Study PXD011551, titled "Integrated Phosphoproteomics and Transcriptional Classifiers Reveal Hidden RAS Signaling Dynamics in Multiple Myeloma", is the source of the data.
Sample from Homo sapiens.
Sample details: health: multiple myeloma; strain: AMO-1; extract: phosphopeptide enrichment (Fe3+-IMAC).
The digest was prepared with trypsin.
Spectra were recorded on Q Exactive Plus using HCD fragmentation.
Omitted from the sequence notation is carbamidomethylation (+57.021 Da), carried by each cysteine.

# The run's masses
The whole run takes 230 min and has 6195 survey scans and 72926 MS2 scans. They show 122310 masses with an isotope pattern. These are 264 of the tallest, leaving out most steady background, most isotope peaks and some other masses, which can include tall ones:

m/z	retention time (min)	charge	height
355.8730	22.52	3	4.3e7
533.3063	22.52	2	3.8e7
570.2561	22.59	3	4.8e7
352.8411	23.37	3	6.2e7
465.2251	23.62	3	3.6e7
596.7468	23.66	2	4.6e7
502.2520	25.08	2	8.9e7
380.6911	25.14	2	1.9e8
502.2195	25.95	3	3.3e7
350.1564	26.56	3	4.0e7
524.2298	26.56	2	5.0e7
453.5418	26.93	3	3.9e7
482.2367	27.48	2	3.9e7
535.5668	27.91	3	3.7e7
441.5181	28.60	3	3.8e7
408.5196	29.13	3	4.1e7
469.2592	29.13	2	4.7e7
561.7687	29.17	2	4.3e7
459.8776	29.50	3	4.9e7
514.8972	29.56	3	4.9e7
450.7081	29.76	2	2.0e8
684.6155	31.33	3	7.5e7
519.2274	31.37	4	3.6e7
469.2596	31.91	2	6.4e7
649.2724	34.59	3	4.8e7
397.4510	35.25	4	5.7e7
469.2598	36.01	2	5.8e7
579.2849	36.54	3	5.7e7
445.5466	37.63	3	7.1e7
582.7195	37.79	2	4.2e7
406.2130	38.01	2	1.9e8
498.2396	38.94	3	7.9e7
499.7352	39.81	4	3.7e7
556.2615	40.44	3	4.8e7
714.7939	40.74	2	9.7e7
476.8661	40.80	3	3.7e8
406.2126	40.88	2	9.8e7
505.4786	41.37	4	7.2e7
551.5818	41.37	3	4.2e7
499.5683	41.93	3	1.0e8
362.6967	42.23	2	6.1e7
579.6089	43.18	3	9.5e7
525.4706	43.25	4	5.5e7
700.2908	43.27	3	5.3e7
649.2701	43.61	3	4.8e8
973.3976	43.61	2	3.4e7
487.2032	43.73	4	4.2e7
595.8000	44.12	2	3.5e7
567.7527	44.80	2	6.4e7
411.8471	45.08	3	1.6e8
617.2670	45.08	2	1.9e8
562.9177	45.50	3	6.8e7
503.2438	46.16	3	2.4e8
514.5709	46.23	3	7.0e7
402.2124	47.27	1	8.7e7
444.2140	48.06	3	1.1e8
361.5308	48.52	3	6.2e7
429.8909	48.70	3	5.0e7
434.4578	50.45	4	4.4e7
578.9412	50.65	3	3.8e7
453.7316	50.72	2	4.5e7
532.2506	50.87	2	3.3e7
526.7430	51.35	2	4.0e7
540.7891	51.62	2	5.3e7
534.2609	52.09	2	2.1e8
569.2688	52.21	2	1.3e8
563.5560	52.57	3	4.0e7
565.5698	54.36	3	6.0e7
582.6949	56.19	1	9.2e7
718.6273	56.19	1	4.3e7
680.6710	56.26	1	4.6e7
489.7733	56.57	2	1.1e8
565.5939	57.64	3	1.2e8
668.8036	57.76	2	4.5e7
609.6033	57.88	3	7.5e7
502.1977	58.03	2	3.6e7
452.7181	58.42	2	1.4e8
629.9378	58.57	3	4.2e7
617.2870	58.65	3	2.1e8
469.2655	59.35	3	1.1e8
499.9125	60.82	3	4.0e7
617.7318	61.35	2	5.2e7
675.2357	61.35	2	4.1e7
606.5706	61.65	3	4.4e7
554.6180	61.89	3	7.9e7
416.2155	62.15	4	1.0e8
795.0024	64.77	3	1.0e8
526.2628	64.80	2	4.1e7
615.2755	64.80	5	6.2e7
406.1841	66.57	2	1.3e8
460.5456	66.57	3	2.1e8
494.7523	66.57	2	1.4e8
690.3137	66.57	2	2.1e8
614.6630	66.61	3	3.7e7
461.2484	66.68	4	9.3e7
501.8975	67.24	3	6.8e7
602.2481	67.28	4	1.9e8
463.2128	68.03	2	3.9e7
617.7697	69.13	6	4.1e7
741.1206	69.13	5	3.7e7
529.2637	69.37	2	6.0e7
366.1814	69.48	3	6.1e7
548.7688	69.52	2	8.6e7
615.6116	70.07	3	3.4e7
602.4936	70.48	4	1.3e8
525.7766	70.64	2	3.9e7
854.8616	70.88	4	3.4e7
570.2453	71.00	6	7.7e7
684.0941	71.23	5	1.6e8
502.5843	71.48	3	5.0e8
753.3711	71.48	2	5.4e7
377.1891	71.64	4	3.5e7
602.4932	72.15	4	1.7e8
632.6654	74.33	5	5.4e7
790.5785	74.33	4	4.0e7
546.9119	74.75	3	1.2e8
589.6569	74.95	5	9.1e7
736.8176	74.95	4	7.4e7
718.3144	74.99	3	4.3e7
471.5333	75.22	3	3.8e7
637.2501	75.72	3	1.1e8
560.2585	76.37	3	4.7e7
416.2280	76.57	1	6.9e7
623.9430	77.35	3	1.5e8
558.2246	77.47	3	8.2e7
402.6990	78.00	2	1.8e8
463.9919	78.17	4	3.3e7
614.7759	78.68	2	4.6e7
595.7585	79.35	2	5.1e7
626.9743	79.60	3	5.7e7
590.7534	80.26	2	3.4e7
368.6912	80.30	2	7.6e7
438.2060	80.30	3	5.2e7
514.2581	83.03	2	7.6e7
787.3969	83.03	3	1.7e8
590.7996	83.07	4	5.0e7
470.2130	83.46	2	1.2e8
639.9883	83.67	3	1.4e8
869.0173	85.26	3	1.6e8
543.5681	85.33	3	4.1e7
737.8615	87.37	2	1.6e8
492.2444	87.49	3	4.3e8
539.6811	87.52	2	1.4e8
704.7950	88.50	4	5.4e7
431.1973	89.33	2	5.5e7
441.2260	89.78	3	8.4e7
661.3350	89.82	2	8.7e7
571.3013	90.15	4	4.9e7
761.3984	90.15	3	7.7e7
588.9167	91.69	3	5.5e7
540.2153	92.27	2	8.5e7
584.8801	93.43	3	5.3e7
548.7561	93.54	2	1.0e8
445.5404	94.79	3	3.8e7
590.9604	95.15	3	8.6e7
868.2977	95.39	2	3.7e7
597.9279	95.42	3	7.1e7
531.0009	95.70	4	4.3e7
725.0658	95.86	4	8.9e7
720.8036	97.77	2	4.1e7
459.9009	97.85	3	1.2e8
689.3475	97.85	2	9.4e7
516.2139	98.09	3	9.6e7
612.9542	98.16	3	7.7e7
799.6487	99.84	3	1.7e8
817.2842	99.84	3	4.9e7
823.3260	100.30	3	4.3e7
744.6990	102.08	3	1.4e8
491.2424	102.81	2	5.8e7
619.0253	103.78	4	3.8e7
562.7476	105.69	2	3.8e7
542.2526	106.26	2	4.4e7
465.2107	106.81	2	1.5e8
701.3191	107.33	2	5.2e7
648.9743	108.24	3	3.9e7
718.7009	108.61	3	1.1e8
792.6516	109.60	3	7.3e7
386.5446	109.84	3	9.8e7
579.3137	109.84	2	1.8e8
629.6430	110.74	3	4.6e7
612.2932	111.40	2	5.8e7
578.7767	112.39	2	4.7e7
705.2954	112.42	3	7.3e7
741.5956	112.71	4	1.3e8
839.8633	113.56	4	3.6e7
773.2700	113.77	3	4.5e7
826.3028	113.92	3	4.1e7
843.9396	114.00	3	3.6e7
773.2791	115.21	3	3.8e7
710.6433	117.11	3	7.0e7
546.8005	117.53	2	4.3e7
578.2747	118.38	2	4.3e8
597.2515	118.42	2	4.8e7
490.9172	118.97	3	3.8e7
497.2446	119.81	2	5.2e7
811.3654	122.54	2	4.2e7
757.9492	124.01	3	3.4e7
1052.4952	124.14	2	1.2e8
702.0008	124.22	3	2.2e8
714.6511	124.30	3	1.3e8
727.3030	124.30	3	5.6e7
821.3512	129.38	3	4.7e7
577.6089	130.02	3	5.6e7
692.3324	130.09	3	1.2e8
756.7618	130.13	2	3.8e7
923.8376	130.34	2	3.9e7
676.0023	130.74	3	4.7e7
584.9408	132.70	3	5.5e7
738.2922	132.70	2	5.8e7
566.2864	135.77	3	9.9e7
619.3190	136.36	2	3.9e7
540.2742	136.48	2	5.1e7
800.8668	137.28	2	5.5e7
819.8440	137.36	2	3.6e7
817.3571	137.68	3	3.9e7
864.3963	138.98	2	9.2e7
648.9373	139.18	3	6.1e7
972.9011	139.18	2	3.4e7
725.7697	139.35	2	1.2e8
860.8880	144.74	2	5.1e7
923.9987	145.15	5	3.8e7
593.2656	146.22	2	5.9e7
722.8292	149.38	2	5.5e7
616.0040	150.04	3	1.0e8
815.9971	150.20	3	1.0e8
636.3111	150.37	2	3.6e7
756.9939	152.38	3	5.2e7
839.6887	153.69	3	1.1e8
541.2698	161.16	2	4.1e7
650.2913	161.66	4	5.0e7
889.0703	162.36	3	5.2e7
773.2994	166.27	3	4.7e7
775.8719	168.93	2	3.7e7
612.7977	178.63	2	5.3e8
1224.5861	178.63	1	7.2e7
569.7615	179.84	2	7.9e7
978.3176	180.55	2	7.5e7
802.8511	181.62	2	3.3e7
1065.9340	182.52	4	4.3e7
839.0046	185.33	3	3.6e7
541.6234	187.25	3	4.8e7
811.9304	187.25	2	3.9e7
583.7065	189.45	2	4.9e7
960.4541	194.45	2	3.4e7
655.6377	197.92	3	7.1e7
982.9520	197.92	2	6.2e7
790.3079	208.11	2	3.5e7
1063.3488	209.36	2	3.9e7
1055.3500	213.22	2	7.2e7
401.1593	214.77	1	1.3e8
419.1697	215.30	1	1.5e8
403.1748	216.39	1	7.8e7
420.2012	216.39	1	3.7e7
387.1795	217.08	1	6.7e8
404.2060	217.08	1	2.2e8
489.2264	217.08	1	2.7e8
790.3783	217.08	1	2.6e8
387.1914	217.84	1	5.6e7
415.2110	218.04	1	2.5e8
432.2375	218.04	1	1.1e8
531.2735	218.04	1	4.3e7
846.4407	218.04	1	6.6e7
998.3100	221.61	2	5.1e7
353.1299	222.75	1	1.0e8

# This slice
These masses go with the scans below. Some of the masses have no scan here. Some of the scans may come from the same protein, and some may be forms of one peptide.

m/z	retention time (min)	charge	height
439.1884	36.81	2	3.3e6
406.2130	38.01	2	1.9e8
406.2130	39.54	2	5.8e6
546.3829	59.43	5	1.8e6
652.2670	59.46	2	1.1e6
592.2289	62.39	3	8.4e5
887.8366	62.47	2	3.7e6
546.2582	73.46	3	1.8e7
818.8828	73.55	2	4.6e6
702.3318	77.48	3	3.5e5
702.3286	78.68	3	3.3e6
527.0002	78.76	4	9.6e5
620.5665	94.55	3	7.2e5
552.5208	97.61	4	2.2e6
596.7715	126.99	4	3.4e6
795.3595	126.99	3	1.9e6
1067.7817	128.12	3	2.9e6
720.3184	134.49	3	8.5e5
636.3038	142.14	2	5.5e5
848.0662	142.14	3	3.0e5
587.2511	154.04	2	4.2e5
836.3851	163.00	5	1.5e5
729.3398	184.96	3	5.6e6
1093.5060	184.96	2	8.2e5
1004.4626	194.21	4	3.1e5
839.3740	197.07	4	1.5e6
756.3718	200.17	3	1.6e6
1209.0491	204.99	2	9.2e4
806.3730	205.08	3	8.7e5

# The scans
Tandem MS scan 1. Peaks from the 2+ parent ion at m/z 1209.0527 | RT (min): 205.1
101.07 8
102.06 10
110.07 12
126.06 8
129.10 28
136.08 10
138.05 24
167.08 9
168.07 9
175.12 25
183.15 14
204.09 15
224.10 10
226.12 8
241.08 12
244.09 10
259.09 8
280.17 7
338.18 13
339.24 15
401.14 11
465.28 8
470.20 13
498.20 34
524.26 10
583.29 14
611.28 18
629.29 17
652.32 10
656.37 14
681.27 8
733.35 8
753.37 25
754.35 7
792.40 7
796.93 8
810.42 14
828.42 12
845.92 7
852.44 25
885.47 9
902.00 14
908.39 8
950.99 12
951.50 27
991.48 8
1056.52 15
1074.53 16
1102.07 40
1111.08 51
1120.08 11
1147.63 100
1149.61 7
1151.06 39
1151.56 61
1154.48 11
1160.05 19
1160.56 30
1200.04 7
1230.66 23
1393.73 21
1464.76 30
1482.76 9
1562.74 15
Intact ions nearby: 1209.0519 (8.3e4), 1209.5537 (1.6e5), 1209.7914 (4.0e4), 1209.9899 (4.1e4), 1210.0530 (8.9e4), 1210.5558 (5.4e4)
Peptide: EYGS[Phospho]PLKAYT[Phospho]PVVVTQWYR, probability 0.99
From: Cyclin-dependent kinase 11A (CDK11A, Q9UQ88)
Explained peaks: 101.07 = imm. Q; 102.06 = a1; 136.08 = imm. Y; 175.12 = y1; 338.18 = y2; 339.24 = int PLK; 524.26 = y3; 629.29 = b6-H3PO4; 652.32 = y4; 753.37 = y5; 754.35 = int PLKAYT[Phospho]; 796.93 = y13-H3PO4^2; 828.42 = b8-H3PO4; 845.92 = y13^2; 852.44 = y6; 902.00 = y15-H3PO4^2; 908.39 = b8-H2O; 950.99 = y15^2; 951.50 = y7; 991.48 = b9-H3PO4; 1147.63 = y9; 1160.05 = precursor-H3PO4^2; 1160.56 = precursor-H3PO4^2 isotope; 1200.04 = precursor-H2O^2; 1230.66 = y10-H3PO4; 1393.73 = y11-H3PO4; 1464.76 = y12-H3PO4; 1562.74 = y12

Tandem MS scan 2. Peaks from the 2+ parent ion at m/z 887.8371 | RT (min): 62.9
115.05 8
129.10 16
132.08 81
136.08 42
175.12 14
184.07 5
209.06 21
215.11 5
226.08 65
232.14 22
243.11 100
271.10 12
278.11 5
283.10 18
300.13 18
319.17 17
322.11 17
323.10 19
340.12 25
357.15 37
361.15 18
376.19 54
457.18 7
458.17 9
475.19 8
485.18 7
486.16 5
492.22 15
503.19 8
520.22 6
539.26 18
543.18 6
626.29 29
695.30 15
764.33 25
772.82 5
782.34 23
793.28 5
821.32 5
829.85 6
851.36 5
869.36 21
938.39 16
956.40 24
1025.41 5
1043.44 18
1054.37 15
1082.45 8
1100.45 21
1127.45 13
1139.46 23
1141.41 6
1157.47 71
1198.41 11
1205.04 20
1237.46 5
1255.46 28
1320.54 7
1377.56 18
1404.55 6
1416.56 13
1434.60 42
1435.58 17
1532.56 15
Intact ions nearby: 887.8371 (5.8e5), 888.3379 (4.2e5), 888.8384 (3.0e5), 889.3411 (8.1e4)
Peptide: NQGGYGGSSSSS[Phospho]SYGSGR, probability 0.90; or NQGGYGGSSSS[Phospho]SSYGSGR, probability 0.05
The peaks do not settle the modification site.
From: Heterogeneous nuclear ribonucleoprotein A1 (HNRNPA1, P09651) (or a close relative)
Explained peaks under the best match: 115.05 = int GG; 136.08 = imm. Y; 175.12 = y1; 215.11 = a2; 226.08 = b2-NH3; 232.14 = y2; 243.11 = b2; 278.11 = int GGY; 283.10 = b3-NH3; 300.13 = b3; 319.17 = y3; 340.12 = b4-NH3; 357.15 = b4; 376.19 = y4; 492.22 = a5; 503.19 = b5-NH3; 520.22 = b5; 539.26 = y5; 626.29 = y6; 695.30 = y7-H3PO4; 782.34 = y8-H3PO4; 869.36 = y9-H3PO4; 956.40 = y10-H3PO4; 1043.44 = y11-H3PO4; 1054.37 = y10; 1100.45 = y12-H3PO4; 1141.41 = y11; 1157.47 = y13-H3PO4; 1237.46 = y13-H2O; 1255.46 = y13; 1320.54 = y14-H3PO4; 1377.56 = y15-H3PO4; 1434.60 = y16-H3PO4; 1532.56 = y16

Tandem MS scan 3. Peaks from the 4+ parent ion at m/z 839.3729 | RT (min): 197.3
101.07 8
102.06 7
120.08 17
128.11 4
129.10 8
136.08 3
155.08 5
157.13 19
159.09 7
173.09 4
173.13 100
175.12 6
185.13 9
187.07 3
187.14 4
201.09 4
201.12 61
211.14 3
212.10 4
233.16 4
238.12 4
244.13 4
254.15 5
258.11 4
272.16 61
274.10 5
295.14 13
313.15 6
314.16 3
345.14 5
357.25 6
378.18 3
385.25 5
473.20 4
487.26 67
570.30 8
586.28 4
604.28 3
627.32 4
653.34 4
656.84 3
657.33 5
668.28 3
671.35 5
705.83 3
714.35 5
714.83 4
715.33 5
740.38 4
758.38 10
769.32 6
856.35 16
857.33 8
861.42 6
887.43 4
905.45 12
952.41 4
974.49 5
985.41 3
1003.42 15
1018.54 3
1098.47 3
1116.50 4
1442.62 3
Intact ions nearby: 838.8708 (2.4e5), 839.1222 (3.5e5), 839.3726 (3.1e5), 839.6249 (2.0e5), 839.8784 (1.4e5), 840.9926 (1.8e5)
Peptide: TVAISDAAQLPHDYCTT[Phospho]PGGTLFSTT[Phospho]PGGTR selected as M+2, probability 0.40; or TVAIS[Phospho]DAAQLPHDYCTTPGGTLFSTT[Phospho]PGGTR selected as M+2, probability 0.25; or TVAISDAAQLPHDYCT[Phospho]TPGGTLFSTT[Phospho]PGGTR selected as M+2, probability 0.10; or TVAISDAAQLPHDY[Phospho]CTTPGGTLFSTT[Phospho]PGGTR selected as M+2, probability 0.10
The peaks do not settle the modification site.
From: Eukaryotic translation initiation factor 4E-binding protein 2 (EIF4EBP2, Q13542)
Explained peaks under the best match: 101.07 = imm. Q; 120.08 = imm. F; 136.08 = imm. Y; 155.08 = int PG; 157.13 = int AI-CO; 173.13 = a2; 175.12 = y1; 185.13 = int AI; 187.07 = int DA; 201.12 = b2; 211.14 = int LP; 212.10 = int PGG; 244.13 = y5^2; 254.15 = b3-H2O; 258.11 = int DAA; 272.16 = b3; 313.15 = int PGGT; 345.14 = int SDAA; 357.25 = a4; 385.25 = b4; 487.26 = y5; 570.30 = y6-H3PO4; 668.28 = y6; 671.35 = y7-H3PO4; 705.83 = y14-H2O^2; 714.83 = y14^2; 715.33 = y14^2 isotope; 758.38 = y8-H3PO4; 769.32 = y7; 856.35 = y8; 905.45 = y9-H3PO4; 985.41 = y9-H2O; 1003.42 = y9; 1018.54 = y10-H3PO4; 1116.50 = y10

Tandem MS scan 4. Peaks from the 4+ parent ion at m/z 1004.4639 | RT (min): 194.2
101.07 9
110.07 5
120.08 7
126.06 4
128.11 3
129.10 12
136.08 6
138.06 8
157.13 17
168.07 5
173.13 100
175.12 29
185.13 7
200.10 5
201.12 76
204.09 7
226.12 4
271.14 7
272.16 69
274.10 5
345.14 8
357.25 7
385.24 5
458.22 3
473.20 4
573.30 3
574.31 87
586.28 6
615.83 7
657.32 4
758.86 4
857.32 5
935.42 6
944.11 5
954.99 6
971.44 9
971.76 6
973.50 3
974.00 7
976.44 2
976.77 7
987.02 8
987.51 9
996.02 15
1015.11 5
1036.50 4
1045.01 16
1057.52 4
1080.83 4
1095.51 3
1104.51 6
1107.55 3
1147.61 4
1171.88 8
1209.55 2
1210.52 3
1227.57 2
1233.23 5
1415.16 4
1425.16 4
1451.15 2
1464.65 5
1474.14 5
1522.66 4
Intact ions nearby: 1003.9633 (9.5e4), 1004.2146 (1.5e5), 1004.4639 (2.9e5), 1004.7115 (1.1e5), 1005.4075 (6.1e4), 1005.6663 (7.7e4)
Peptide: TVAIS[Phospho]DAAQLPHDYCTTPGGTLFSTT[Phospho]PGGTRIIYDR selected as M+2, probability 0.40; or TVAISDAAQLPHDYCTT[Phospho]PGGTLFSTT[Phospho]PGGTRIIYDR selected as M+2, probability 0.30; or TVAISDAAQLPHDY[Phospho]CTTPGGTLFSTT[Phospho]PGGTRIIYDR selected as M+2, probability 0.05; or TVAISDAAQLPHDYCT[Phospho]TPGGTLFSTT[Phospho]PGGTRIIYDR selected as M+2, probability 0.05
The peaks do not settle the modification site.
From: Eukaryotic translation initiation factor 4E-binding protein 2 (EIF4EBP2, Q13542), if the peptide is right
Explained peaks under the best match: 101.07 = imm. Q; 110.07 = imm. H; 120.08 = imm. F; 136.08 = imm. Y; 157.13 = int AI-CO; 173.13 = a2; 175.12 = y1; 185.13 = int AI; 200.10 = int AQ; 201.12 = b2; 271.14 = int AAQ; 272.16 = b3; 357.25 = a4; 385.24 = b4; 573.30 = int PGGTLF; 574.31 = y10^2; 615.83 = y11-H3PO4^2; 758.86 = y13^2; 996.02 = y19-H3PO4^2; 1036.50 = y19-NH3^2; 1045.01 = y19^2

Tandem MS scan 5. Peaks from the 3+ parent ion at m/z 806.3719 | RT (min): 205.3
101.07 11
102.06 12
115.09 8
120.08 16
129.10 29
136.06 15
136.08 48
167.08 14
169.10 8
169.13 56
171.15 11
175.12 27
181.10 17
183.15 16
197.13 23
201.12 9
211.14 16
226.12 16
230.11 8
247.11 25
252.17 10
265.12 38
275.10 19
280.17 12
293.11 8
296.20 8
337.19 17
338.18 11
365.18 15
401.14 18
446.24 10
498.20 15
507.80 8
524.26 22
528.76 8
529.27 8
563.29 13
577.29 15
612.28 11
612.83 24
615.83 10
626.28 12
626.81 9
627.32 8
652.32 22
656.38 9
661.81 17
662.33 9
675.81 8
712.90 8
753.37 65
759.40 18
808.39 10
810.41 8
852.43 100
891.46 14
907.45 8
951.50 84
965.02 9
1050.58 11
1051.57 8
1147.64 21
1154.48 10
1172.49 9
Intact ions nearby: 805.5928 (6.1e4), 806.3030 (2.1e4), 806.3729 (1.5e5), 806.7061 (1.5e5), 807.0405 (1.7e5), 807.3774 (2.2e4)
The same neutral mass as scan 1, at another charge and at about the same time. Shared peaks include that scan's y1, y2, y3, y4, y5, y6, y7 and y9.
Peptide: EYGS[Phospho]PLKAYT[Phospho]PVVVTQWYR, probability 0.90
From: Cyclin-dependent kinase 11A (CDK11A, Q9UQ88)
Explained peaks: 101.07 = imm. Q; 102.06 = a1; 136.08 = imm. Y; 169.13 = int PV-CO; 175.12 = y1; 183.15 = int PL-CO; 197.13 = int PV; 201.12 = int VT; 211.14 = int PL; 230.11 = int TQ; 265.12 = a2; 275.10 = b2-H2O; 293.11 = b2; 296.20 = int PVV; 338.18 = y2; 524.26 = y3; 615.83 = y10-H3PO4^2; 652.32 = y4; 753.37 = y5; 852.43 = y6; 951.50 = y7; 1050.58 = y8; 1147.64 = y9; 1172.49 = b10-H3PO4

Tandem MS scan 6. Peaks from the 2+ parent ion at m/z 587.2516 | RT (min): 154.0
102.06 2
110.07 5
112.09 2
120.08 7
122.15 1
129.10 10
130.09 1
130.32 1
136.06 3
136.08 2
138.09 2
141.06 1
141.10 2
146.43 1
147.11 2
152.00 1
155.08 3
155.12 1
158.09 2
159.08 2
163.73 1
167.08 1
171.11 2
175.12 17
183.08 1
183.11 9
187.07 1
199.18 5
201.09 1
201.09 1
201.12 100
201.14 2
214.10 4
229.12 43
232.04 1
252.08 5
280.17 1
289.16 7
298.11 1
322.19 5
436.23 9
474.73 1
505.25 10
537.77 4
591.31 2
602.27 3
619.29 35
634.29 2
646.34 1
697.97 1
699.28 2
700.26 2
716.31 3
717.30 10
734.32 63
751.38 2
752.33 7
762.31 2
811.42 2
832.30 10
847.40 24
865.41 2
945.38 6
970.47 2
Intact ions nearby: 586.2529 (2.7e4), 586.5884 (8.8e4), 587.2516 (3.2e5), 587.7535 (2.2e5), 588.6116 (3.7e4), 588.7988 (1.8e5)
Peptide: DLIDNS[Phospho]FNR, probability 0.99
From: pre-rRNA 2'-O-ribose RNA methyltransferase FTSJ3 (FTSJ3, Q8IY81)
Explained peaks: 112.09 = imm. R-NH3; 120.08 = imm. F; 158.09 = y1-NH3; 175.12 = y1; 201.12 = a2; 229.12 = b2; 289.16 = y2; 436.23 = y3; 505.25 = y4-H3PO4; 619.29 = y5-H3PO4; 734.32 = y6-H3PO4; 832.30 = y6; 847.40 = y7-H3PO4; 945.38 = y7

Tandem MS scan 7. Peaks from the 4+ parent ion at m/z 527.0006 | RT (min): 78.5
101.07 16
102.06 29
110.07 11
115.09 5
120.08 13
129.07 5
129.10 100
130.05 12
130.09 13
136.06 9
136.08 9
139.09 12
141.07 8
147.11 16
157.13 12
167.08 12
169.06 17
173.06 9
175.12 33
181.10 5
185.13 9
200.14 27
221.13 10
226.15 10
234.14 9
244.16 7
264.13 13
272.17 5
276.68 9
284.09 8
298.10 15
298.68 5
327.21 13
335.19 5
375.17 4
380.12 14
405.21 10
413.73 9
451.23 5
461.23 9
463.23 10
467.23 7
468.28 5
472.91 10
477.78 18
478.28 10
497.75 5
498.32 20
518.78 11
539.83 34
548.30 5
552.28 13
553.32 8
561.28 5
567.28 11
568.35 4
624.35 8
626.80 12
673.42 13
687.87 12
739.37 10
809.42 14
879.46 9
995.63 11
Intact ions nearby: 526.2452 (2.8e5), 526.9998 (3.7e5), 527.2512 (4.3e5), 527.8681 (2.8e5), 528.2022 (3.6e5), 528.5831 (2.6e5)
Peptide: EGEDGDQPTT[Phospho]PPKPLKTSK, probability 0.85
From: DNA ligase 1 (LIG1, P18858)
Explained peaks: 101.07 = imm. Q; 102.06 = a1; 129.10 = y1-H2O; 130.09 = y1-NH3; 147.11 = y1; 169.06 = b2-H2O; 234.14 = y2; 298.10 = b3-H2O; 335.19 = y3; 380.12 = int PTT[Phospho]; 498.32 = y9^2; 539.83 = y10-H3PO4^2; 673.42 = y6; 687.87 = y12^2; 809.42 = y14^2; 995.63 = y9

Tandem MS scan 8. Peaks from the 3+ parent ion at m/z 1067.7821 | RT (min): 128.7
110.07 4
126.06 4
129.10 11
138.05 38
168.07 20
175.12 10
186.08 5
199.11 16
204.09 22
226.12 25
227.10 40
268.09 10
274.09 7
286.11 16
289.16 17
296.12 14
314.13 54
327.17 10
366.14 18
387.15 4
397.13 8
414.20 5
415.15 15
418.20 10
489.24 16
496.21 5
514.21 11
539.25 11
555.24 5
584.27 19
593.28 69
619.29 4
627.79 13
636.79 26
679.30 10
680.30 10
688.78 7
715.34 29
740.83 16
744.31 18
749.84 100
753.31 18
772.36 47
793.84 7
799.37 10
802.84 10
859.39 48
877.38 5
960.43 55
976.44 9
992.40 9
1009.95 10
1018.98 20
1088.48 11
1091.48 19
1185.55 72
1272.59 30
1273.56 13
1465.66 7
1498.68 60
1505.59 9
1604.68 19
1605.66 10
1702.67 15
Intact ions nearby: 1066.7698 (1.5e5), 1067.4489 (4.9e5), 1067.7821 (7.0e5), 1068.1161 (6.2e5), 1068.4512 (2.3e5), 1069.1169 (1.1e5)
Peptide: no reliable match

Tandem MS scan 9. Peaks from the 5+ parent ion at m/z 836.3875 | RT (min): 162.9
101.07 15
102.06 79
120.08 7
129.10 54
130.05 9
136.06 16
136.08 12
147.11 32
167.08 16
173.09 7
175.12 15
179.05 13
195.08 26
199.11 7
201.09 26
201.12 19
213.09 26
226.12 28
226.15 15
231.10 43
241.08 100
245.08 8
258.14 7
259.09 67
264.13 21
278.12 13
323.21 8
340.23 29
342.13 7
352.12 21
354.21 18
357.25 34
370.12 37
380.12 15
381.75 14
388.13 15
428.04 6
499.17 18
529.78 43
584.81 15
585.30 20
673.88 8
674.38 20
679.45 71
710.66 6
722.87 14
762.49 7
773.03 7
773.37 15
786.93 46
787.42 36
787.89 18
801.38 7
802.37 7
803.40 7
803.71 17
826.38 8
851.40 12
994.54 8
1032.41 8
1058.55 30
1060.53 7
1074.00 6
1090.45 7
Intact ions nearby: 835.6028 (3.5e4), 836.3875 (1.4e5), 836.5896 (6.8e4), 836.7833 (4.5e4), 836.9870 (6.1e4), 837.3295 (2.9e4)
Peptide: EEEEEETPKESLTEAEVATEKEGEDGDQPTT[Phospho]PPKPLK selected as M+1, probability 0.90
From: DNA ligase 1 (LIG1, P18858)
Explained peaks: 101.07 = imm. Q; 102.06 = a1; 129.10 = y1-H2O; 147.11 = y1; 173.09 = int AT; 199.11 = int TP; 201.09 = int EA; 201.12 = int SL; 226.12 = int QP; 226.15 = int PK; 231.10 = a2; 241.08 = b2-H2O; 245.08 = int ED; 258.14 = int KE; 259.09 = b2; 323.21 = int PPK; 340.23 = y6^2; 357.25 = y3; 370.12 = b3-H2O; 380.12 = int PTT[Phospho]; 381.75 = y7-H3PO4^2; 388.13 = b3; 499.17 = b4-H2O; 529.78 = y9^2; 584.81 = y10-H2O^2; 585.30 = y10-NH3^2; 679.45 = y6; 762.49 = y7-H3PO4; 773.03 = y21^3; 1060.53 = y20-H3PO4^2; 1074.00 = y19^2

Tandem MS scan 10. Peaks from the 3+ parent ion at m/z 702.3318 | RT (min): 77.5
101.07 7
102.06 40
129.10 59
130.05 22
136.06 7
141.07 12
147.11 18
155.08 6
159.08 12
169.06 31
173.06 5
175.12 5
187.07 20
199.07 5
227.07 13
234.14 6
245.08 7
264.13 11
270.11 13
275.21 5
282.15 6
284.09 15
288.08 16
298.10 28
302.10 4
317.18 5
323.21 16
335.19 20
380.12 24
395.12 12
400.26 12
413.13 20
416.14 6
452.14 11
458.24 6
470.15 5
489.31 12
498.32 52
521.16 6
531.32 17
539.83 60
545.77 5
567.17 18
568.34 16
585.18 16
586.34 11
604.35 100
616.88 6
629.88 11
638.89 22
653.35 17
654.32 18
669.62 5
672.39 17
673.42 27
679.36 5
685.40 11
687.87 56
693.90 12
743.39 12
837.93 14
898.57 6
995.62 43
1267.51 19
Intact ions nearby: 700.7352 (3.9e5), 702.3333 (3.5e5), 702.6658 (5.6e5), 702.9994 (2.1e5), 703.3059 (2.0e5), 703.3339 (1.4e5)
The same neutral mass as scan 7, at another charge. Recurring here: that scan's y1, y2, y3, y6, y9, y9^2 and y12^2.
Peptide: EGEDGDQPTT[Phospho]PPKPLKTSK, probability 0.90; or EGEDGDQPT[Phospho]TPPKPLKTSK, probability 0.05
The peaks do not settle the modification site.
From: DNA ligase 1 (LIG1, P18858)
Explained peaks under the best match: 101.07 = imm. Q; 102.06 = a1; 129.10 = y1-H2O; 147.11 = y1; 159.08 = a2; 169.06 = b2-H2O; 173.06 = int DG; 187.07 = b2; 227.07 = int ED-H2O; 234.14 = y2; 245.08 = int ED; 284.09 = int GED-H2O; 288.08 = int DGD; 298.10 = b3-H2O; 302.10 = int GED; 317.18 = y3-H2O; 323.21 = int PPK; 335.19 = y3; 380.12 = int PTT[Phospho]; 413.13 = b4-H2O; 416.14 = int DGDQ; 470.15 = b5-H2O; 489.31 = y9-H2O^2; 498.32 = y9^2; 539.83 = y10-H3PO4^2; 585.18 = b6-H2O; 638.89 = y12-H3PO4^2; 673.42 = y6; 679.36 = y12-NH3^2; 687.87 = y12^2; 743.39 = y13-NH3^2; 837.93 = y15^2; 898.57 = y8; 995.62 = y9

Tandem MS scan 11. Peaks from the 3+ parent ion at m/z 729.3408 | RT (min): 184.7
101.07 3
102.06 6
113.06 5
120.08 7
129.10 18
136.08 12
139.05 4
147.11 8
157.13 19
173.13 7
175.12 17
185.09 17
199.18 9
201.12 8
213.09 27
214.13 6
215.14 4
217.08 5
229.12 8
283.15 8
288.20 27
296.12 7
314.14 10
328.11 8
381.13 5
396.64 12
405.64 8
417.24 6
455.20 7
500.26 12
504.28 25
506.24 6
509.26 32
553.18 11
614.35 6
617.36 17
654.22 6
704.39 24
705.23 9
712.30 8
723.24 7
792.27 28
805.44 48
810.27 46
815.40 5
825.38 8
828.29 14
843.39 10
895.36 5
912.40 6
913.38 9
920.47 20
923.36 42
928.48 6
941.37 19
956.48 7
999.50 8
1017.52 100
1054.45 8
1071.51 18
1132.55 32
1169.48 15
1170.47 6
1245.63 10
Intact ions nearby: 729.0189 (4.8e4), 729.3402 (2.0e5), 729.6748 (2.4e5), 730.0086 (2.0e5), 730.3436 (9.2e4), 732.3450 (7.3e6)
Peptide: RGS[Phospho]GDTSSLIDPDTSLSELR, probability 0.99
From: Leucine-rich repeat flightless-interacting protein 2 (LRRFIP2, Q9Y608)
Explained peaks: 102.06 = imm. E; 173.13 = int SL-CO; 175.12 = y1; 185.09 = int DP-CO; 201.12 = int SL; 213.09 = int DP; 214.13 = b2; 217.08 = int DT; 229.12 = int ID; 283.15 = b3-H3PO4; 288.20 = y2; 296.12 = int PDT-H2O; 314.14 = int PDT; 328.11 = int DPD; 381.13 = b3; 405.64 = b8-H2O^2; 417.24 = y3; 455.20 = b5-H3PO4; 500.26 = y9-H2O^2; 504.28 = y4; 509.26 = y9^2; 553.18 = b5; 617.36 = y5; 654.22 = b6; 704.39 = y6; 723.24 = b7-H2O; 805.44 = y7; 810.27 = b8-H2O; 828.29 = b8; 843.39 = b9-H3PO4; 913.38 = a9; 920.47 = y8; 923.36 = b9-H2O; 941.37 = b9; 956.48 = b10-H3PO4; 999.50 = y9-H2O; 1017.52 = y9; 1054.45 = b10; 1071.51 = b11-H3PO4; 1132.55 = y10; 1169.48 = b11; 1245.63 = y11

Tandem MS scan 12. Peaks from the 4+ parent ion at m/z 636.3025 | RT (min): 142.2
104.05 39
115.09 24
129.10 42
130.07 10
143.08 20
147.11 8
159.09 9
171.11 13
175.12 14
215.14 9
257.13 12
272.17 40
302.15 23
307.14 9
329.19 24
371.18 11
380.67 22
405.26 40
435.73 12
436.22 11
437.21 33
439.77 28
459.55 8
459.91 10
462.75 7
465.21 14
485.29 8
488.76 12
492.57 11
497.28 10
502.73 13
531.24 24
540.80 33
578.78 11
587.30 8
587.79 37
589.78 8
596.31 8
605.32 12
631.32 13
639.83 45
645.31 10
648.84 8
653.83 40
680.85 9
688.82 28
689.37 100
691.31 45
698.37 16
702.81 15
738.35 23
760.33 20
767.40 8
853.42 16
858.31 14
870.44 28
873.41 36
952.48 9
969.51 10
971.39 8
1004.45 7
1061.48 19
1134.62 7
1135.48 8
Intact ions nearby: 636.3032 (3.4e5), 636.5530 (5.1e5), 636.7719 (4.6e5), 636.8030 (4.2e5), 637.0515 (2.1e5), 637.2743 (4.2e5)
Peptide: AALKEWNGVVS[Phospho]ESDS[Phospho]PVKRPGR, probability 0.99
From: DNA ligase 1 (LIG1, P18858)
Explained peaks: 115.09 = a2; 143.08 = b2; 159.09 = imm. W; 175.12 = y1; 329.19 = y3; 405.26 = y7^2; 435.73 = b8^2; 439.77 = y8-H3PO4^2; 485.29 = y4; 488.76 = y8^2; 497.28 = y9-H3PO4^2; 540.80 = y10-H3PO4^2; 589.78 = y10^2; 605.32 = y11-H3PO4^2; 688.82 = y12-H3PO4^2; 738.35 = y13-H3PO4^2; 853.42 = b8-NH3; 870.44 = b8; 873.41 = y16-H3PO4^2; 952.48 = b9-NH3; 969.51 = b9

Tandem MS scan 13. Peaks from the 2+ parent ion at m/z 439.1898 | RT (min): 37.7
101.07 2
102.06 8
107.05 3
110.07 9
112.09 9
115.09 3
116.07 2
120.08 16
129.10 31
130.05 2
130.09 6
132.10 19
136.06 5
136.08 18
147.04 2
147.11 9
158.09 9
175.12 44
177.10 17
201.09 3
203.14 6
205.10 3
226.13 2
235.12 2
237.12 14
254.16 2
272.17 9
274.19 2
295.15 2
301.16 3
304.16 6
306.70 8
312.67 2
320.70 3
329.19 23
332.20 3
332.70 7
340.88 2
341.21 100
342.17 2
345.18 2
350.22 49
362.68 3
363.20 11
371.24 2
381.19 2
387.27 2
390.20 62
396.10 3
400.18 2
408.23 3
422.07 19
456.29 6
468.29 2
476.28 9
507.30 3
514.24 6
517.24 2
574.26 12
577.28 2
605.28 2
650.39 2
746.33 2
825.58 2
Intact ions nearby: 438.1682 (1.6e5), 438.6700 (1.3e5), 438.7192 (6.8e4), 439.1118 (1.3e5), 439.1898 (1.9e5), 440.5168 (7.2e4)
Peptide: ET[Phospho]EPPPK, probability 0.50
From: DNA ligase 1 (LIG1, P18858), if the peptide is right
Explained peaks: 102.06 = a1; 129.10 = y1-H2O; 130.09 = y1-NH3; 147.11 = y1; 341.21 = y3; 390.20 = precursor-H3PO4^2

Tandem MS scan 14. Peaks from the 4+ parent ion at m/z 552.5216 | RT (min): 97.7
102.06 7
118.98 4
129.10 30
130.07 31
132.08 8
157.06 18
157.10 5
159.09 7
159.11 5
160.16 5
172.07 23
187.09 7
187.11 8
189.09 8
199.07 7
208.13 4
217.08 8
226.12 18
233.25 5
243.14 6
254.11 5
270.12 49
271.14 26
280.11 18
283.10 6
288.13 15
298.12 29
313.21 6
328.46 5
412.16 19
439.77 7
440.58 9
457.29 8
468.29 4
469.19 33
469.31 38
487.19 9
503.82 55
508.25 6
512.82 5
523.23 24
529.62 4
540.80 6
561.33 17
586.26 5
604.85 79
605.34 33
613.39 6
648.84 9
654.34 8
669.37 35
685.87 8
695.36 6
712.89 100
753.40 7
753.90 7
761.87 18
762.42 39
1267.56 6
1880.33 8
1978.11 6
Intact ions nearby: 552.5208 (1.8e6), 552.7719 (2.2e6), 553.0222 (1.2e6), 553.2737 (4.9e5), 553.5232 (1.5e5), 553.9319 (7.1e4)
Peptide: EWNGVVSESDS[Phospho]PVKRPGRK, probability 0.99
From: DNA ligase 1 (LIG1, P18858)
Explained peaks: 102.06 = a1; 129.10 = y1-H2O; 157.10 = int GV; 159.09 = imm. W; 159.11 = int VS-CO; 172.07 = int NG; 187.11 = int VS; 189.09 = int SE-CO; 199.07 = int SE-H2O; 217.08 = int SE; 271.14 = int NGV; 288.13 = a2; 298.12 = b2-H2O; 313.21 = y8^3; 412.16 = b3-H2O; 457.29 = y4; 469.19 = b4-H2O; 469.31 = y8^2; 487.19 = b4; 503.82 = y9-H3PO4^2; 508.25 = y13^3; 561.33 = y10-H3PO4^2; 586.26 = b5; 604.85 = y11-H3PO4^2; 613.39 = y5; 669.37 = y12-H3PO4^2; 712.89 = y13-H3PO4^2; 761.87 = y13^2; 762.42 = y14-H3PO4^2

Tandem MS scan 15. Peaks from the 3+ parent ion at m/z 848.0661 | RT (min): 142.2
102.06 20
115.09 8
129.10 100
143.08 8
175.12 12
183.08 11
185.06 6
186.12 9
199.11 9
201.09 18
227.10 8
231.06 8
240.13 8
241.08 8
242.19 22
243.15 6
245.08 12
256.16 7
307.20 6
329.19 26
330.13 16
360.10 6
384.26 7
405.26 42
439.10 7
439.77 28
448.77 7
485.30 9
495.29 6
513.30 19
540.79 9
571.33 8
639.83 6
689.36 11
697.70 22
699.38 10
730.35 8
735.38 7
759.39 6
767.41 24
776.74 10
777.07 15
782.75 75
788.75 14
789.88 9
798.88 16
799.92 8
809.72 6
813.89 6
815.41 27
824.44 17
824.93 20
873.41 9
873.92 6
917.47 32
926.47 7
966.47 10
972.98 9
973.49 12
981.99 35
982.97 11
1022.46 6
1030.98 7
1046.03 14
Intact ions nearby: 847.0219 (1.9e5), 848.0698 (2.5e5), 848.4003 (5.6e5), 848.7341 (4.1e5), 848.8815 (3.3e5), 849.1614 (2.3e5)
Same neutral mass as scan 12, in a different charge state and at about the same time. Recurring here: scan 12's b2, y1, y3 and y7^2.
Peptide: AALKEWNGVVS[Phospho]ESDS[Phospho]PVKRPGR, probability 0.70; or AALKEWNGVVSES[Phospho]DS[Phospho]PVKRPGR, probability 0.20; or AALKEWNGVVS[Phospho]ES[Phospho]DSPVKRPGR, probability 0.10
The peaks do not settle the modification site.
From: DNA ligase 1 (LIG1, P18858)
Explained peaks under the best match: 102.06 = imm. E; 115.09 = a2; 143.08 = b2; 175.12 = y1; 243.15 = y4^2; 256.16 = b3; 307.20 = y5^2; 329.19 = y3; 384.26 = b4; 405.26 = y7^2; 439.77 = y8-H3PO4^2; 495.29 = b5-H2O; 513.30 = b5; 540.79 = y10-H3PO4^2; 699.38 = b6; 815.41 = precursor-H3PO4^3; 1030.98 = y18-H3PO4^2

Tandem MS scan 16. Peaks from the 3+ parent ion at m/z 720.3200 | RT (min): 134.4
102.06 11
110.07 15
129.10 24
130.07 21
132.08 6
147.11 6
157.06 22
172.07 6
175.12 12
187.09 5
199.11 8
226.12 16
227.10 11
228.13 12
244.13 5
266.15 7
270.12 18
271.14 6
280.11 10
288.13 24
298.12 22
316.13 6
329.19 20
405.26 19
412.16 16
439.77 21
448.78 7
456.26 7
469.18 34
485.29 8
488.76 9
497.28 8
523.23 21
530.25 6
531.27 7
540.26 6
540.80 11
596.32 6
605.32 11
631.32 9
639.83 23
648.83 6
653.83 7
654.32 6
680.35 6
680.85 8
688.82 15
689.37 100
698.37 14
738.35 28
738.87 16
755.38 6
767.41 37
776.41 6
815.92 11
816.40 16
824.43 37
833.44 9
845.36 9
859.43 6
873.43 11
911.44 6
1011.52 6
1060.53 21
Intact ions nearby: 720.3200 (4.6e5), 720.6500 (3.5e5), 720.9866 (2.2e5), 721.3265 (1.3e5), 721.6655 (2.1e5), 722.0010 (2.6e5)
Relative to scan 12, the neutral mass is about 383.24 Da lighter. Recurring here: that scan's y1, y3, y4, y7^2 and y8^2.
Peptide: EWNGVVS[Phospho]ESDS[Phospho]PVKRPGR, probability 0.90
From: DNA ligase 1 (LIG1, P18858)
Explained peaks: 102.06 = a1; 175.12 = y1; 271.14 = int NGV; 288.13 = a2; 298.12 = b2-H2O; 316.13 = b2; 329.19 = y3; 405.26 = y7^2; 412.16 = b3-H2O; 439.77 = y8-H3PO4^2; 469.18 = b4-H2O; 485.29 = y4; 488.76 = y8^2; 497.28 = y9-H3PO4^2; 540.80 = y10-H3PO4^2; 605.32 = y11-H3PO4^2; 688.82 = y12-H3PO4^2; 738.35 = y13-H3PO4^2; 816.40 = y15-H3PO4^2; 873.43 = y16-H3PO4^2

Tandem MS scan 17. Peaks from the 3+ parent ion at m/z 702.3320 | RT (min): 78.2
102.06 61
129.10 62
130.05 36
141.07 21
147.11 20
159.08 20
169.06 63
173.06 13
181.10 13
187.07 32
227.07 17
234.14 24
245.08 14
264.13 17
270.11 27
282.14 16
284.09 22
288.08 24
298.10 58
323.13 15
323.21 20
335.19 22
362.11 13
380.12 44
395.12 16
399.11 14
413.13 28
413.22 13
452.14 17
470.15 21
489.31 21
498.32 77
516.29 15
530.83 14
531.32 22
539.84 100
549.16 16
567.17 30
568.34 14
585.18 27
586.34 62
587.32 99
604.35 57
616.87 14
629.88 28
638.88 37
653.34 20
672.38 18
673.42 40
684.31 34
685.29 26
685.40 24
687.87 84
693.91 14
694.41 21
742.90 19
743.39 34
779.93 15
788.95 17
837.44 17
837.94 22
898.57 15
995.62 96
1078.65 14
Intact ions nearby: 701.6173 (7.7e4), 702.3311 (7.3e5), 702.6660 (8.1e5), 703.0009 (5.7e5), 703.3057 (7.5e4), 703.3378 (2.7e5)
The same precursor as scan 10. The peaks in common include that scan's y1, y2, y3, y6, y8, y9, y9^2 and y12^2.
Peptide: EGEDGDQPTT[Phospho]PPKPLKTSK, probability 0.98
From: DNA ligase 1 (LIG1, P18858)
Explained peaks: 102.06 = a1; 129.10 = y1-H2O; 147.11 = y1; 159.08 = a2; 169.06 = b2-H2O; 173.06 = int DG; 187.07 = b2; 227.07 = int ED-H2O; 234.14 = y2; 245.08 = int ED; 288.08 = int DGD; 298.10 = b3-H2O; 323.21 = int PPK; 335.19 = y3; 362.11 = int PTT[Phospho]-H2O; 380.12 = int PTT[Phospho]; 413.13 = b4-H2O; 470.15 = b5-H2O; 489.31 = y9-H2O^2; 498.32 = y9^2; 539.84 = y10-H3PO4^2; 585.18 = b6-H2O; 638.88 = y12-H3PO4^2; 673.42 = y6; 687.87 = y12^2; 742.90 = y13-H2O^2; 743.39 = y13-NH3^2; 898.57 = y8; 995.62 = y9; 1078.65 = y10-H3PO4

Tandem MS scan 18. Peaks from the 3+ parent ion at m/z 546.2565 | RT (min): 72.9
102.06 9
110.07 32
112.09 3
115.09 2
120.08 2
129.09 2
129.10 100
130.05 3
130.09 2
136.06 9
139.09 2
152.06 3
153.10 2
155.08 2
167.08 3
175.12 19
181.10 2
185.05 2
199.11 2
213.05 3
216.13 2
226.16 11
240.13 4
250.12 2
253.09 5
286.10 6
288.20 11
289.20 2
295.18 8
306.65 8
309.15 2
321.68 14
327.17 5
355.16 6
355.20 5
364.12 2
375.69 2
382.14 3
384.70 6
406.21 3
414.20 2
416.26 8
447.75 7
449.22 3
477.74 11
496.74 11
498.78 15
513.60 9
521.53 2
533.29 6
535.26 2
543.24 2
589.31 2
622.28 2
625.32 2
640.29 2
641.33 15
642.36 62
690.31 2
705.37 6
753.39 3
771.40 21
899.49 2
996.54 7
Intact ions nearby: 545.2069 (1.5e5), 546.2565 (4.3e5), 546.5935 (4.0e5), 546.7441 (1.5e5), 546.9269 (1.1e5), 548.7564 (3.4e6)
Peptide: [Acetyl]-SKSES[Phospho]PKEPEQLR, probability 0.95
From: Heterogeneous nuclear ribonucleoprotein A1 (HNRNPA1, P09651) (or a close relative)
Explained peaks: 102.06 = a1; 112.09 = imm. R-NH3; 130.05 = b1; 175.12 = y1; 216.13 = int KS; 226.16 = int PK; 240.13 = b2-H2O; 288.20 = y2; 321.68 = y5^2; 327.17 = b3-H2O; 355.16 = int PEQ; 355.20 = int PKE; 384.70 = b7-H3PO4^2; 416.26 = y3; 449.22 = b8-H3PO4^2; 498.78 = y8^2; 513.60 = precursor-H3PO4^3; 533.29 = y9-H3PO4^2; 543.24 = b5-H3PO4; 625.32 = y5-NH3; 640.29 = b6-H3PO4; 641.33 = y11-H3PO4^2; 642.36 = y5; 690.31 = y11^2; 705.37 = y12-H3PO4^2; 753.39 = y6-H2O; 771.40 = y6; 899.49 = y7; 996.54 = y8

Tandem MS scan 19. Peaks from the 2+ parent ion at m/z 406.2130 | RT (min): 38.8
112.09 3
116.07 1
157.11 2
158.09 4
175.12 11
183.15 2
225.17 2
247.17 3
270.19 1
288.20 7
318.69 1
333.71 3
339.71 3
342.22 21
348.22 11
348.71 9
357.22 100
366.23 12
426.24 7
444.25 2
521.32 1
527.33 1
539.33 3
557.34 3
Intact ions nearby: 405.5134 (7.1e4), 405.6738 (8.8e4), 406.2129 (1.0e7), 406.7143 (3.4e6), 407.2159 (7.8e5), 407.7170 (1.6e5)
Peptide: GKVGKS[Phospho]R, probability 0.75
From: pre-rRNA 2'-O-ribose RNA methyltransferase FTSJ3 (FTSJ3, Q8IY81), if the peptide is right
Explained peaks: 112.09 = imm. R-NH3; 157.11 = y1-H2O; 158.09 = y1-NH3; 175.12 = y1; 342.22 = b4; 357.22 = precursor-H3PO4^2; 539.33 = b6-H3PO4

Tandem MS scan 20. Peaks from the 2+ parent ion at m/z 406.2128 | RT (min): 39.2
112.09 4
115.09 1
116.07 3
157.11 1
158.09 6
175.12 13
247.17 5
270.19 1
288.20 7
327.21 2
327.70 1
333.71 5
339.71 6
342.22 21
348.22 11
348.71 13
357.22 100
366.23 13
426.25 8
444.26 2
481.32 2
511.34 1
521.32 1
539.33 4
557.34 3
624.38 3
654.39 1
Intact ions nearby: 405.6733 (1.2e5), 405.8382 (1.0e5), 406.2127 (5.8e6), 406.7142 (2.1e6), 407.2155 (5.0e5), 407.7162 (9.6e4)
Peptide: GKVGKS[Phospho]R, probability 0.70
From: pre-rRNA 2'-O-ribose RNA methyltransferase FTSJ3 (FTSJ3, Q8IY81), if the peptide is right
Explained peaks: 112.09 = imm. R-NH3; 157.11 = y1-H2O; 158.09 = y1-NH3; 175.12 = y1; 342.22 = b4; 357.22 = precursor-H3PO4^2; 539.33 = b6-H3PO4

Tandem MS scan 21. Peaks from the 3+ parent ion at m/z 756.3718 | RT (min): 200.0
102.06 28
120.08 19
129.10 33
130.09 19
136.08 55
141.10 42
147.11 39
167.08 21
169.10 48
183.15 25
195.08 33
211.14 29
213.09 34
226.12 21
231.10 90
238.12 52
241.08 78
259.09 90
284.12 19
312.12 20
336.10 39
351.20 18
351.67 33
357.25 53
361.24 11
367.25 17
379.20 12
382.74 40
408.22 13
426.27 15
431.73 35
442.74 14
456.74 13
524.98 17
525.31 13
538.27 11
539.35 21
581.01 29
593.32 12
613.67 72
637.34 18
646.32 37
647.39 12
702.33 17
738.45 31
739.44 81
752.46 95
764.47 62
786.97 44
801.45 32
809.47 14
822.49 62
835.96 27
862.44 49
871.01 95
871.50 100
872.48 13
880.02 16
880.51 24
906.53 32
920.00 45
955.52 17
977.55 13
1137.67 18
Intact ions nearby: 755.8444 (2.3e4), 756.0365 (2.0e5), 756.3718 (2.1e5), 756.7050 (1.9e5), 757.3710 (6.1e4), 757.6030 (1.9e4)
Peptide: EELLANT[Phospho]ELVEHIT[Phospho]AALIK, probability 0.60
From: Intraflagellar transport protein 172 homolog (IFT172, Q9UG01), if the peptide is right
Explained peaks: 102.06 = a1; 129.10 = y1-H2O; 130.09 = y1-NH3; 147.11 = y1; 231.10 = a2; 241.08 = b2-H2O; 259.09 = b2; 538.27 = y9^2; 809.47 = y7

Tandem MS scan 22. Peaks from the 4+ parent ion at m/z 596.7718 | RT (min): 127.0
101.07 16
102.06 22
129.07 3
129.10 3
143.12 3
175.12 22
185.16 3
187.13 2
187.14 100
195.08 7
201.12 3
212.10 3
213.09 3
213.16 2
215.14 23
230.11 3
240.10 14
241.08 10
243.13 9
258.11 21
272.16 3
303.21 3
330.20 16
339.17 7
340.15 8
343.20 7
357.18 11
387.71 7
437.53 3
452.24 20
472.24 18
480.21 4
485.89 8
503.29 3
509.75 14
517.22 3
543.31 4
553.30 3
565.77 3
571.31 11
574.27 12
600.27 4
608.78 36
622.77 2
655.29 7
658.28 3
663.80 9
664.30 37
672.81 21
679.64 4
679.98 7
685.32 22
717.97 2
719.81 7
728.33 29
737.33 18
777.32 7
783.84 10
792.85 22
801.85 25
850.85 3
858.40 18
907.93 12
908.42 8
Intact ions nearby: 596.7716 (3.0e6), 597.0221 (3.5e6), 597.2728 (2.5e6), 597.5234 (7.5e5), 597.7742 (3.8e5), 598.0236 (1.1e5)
Peptide: TIQEVLEEQS[Phospho]EDEDREAKR, probability 0.99
From: DNA ligase 1 (LIG1, P18858)
Explained peaks: 101.07 = imm. Q; 102.06 = imm. E; 175.12 = y1; 185.16 = int VL-CO; 187.14 = a2; 213.16 = int VL; 215.14 = b2; 230.11 = int QE-CO; 240.10 = int QE-H2O; 243.13 = int LE; 258.11 = int QE; 303.21 = y2; 330.20 = y5^2; 339.17 = int QEV-H2O; 343.20 = b3; 357.18 = int QEV; 387.71 = y6^2; 452.24 = y7^2; 472.24 = b4; 503.29 = y4; 509.75 = y8^2; 543.31 = a5; 553.30 = b5-H2O; 571.31 = b5; 574.27 = y9^2; 608.78 = y10-H3PO4^2; 672.81 = y11-H3PO4^2; 777.32 = y12-H2O^2; 801.85 = y13-H3PO4^2; 858.40 = y14-H3PO4^2; 907.93 = y15-H3PO4^2

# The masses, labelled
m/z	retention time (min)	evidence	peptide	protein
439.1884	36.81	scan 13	ET[Phospho]EPPPK (uncertain)	LIG1, if the peptide is right
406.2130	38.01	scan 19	GKVGKS[Phospho]R (uncertain)	FTSJ3, if the peptide is right
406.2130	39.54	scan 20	GKVGKS[Phospho]R (uncertain)	FTSJ3, if the peptide is right
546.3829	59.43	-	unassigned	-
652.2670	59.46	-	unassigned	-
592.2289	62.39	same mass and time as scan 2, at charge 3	NQGGYGGSSSSS[Phospho]SYGSGR (site uncertain)	HNRNPA1 (or a close relative)
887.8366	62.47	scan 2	NQGGYGGSSSSS[Phospho]SYGSGR (site uncertain)	HNRNPA1 (or a close relative)
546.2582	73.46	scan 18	[Acetyl]-SKSES[Phospho]PKEPEQLR	HNRNPA1 (or a close relative)
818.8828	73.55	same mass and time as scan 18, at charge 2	[Acetyl]-SKSES[Phospho]PKEPEQLR	HNRNPA1 (or a close relative)
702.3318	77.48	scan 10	EGEDGDQPTT[Phospho]PPKPLKTSK (site uncertain)	LIG1
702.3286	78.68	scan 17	EGEDGDQPTT[Phospho]PPKPLKTSK	LIG1
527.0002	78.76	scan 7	EGEDGDQPTT[Phospho]PPKPLKTSK	LIG1
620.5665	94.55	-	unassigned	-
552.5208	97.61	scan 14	EWNGVVSESDS[Phospho]PVKRPGRK	LIG1
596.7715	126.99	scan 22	TIQEVLEEQS[Phospho]EDEDREAKR	LIG1
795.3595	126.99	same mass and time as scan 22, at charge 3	TIQEVLEEQS[Phospho]EDEDREAKR	LIG1
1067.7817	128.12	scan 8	unassigned	-
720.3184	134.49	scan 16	EWNGVVS[Phospho]ESDS[Phospho]PVKRPGR	LIG1
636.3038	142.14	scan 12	AALKEWNGVVS[Phospho]ESDS[Phospho]PVKRPGR	LIG1
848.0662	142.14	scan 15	AALKEWNGVVS[Phospho]ESDS[Phospho]PVKRPGR (site uncertain)	LIG1
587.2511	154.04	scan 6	DLIDNS[Phospho]FNR	FTSJ3
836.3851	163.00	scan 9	EEEEEETPKESLTEAEVATEKEGEDGDQPTT[Phospho]PPKPLK selected as M+1	LIG1
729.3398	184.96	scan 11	RGS[Phospho]GDTSSLIDPDTSLSELR	LRRFIP2
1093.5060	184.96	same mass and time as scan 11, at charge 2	RGS[Phospho]GDTSSLIDPDTSLSELR	LRRFIP2
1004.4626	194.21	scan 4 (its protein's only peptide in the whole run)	TVAIS[Phospho]DAAQLPHDYCTTPGGTLFSTT[Phospho]PGGTRIIYDR selected as M+2 (only a guess)	EIF4EBP2, if the peptide is right (rests on one peptide)
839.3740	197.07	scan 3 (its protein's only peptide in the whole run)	TVAISDAAQLPHDYCTT[Phospho]PGGTLFSTT[Phospho]PGGTR selected as M+2 (site uncertain)	EIF4EBP2 (rests on one peptide)
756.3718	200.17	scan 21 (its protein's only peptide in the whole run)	EELLANT[Phospho]ELVEHIT[Phospho]AALIK (uncertain)	IFT172, if the peptide is right (rests on one peptide)
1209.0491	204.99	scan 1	EYGS[Phospho]PLKAYT[Phospho]PVVVTQWYR	CDK11A
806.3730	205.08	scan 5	EYGS[Phospho]PLKAYT[Phospho]PVVVTQWYR	CDK11A

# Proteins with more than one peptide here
- Scans 2 and 18: 2 peptides of Heterogeneous nuclear ribonucleoprotein A1 (HNRNPA1, P09651). These scans cover residues 2-14 and 353-370 of its 372 residues. Each could also come from a close relative.
- Scans 7, 9, 10, 12, 14, 15, 16, 17 and 22: 6 peptides of DNA ligase 1 (LIG1, P18858). These scans cover residues 37-59, 132-150 and 153-192 of its 919 residues. Scan 13 may belong here too.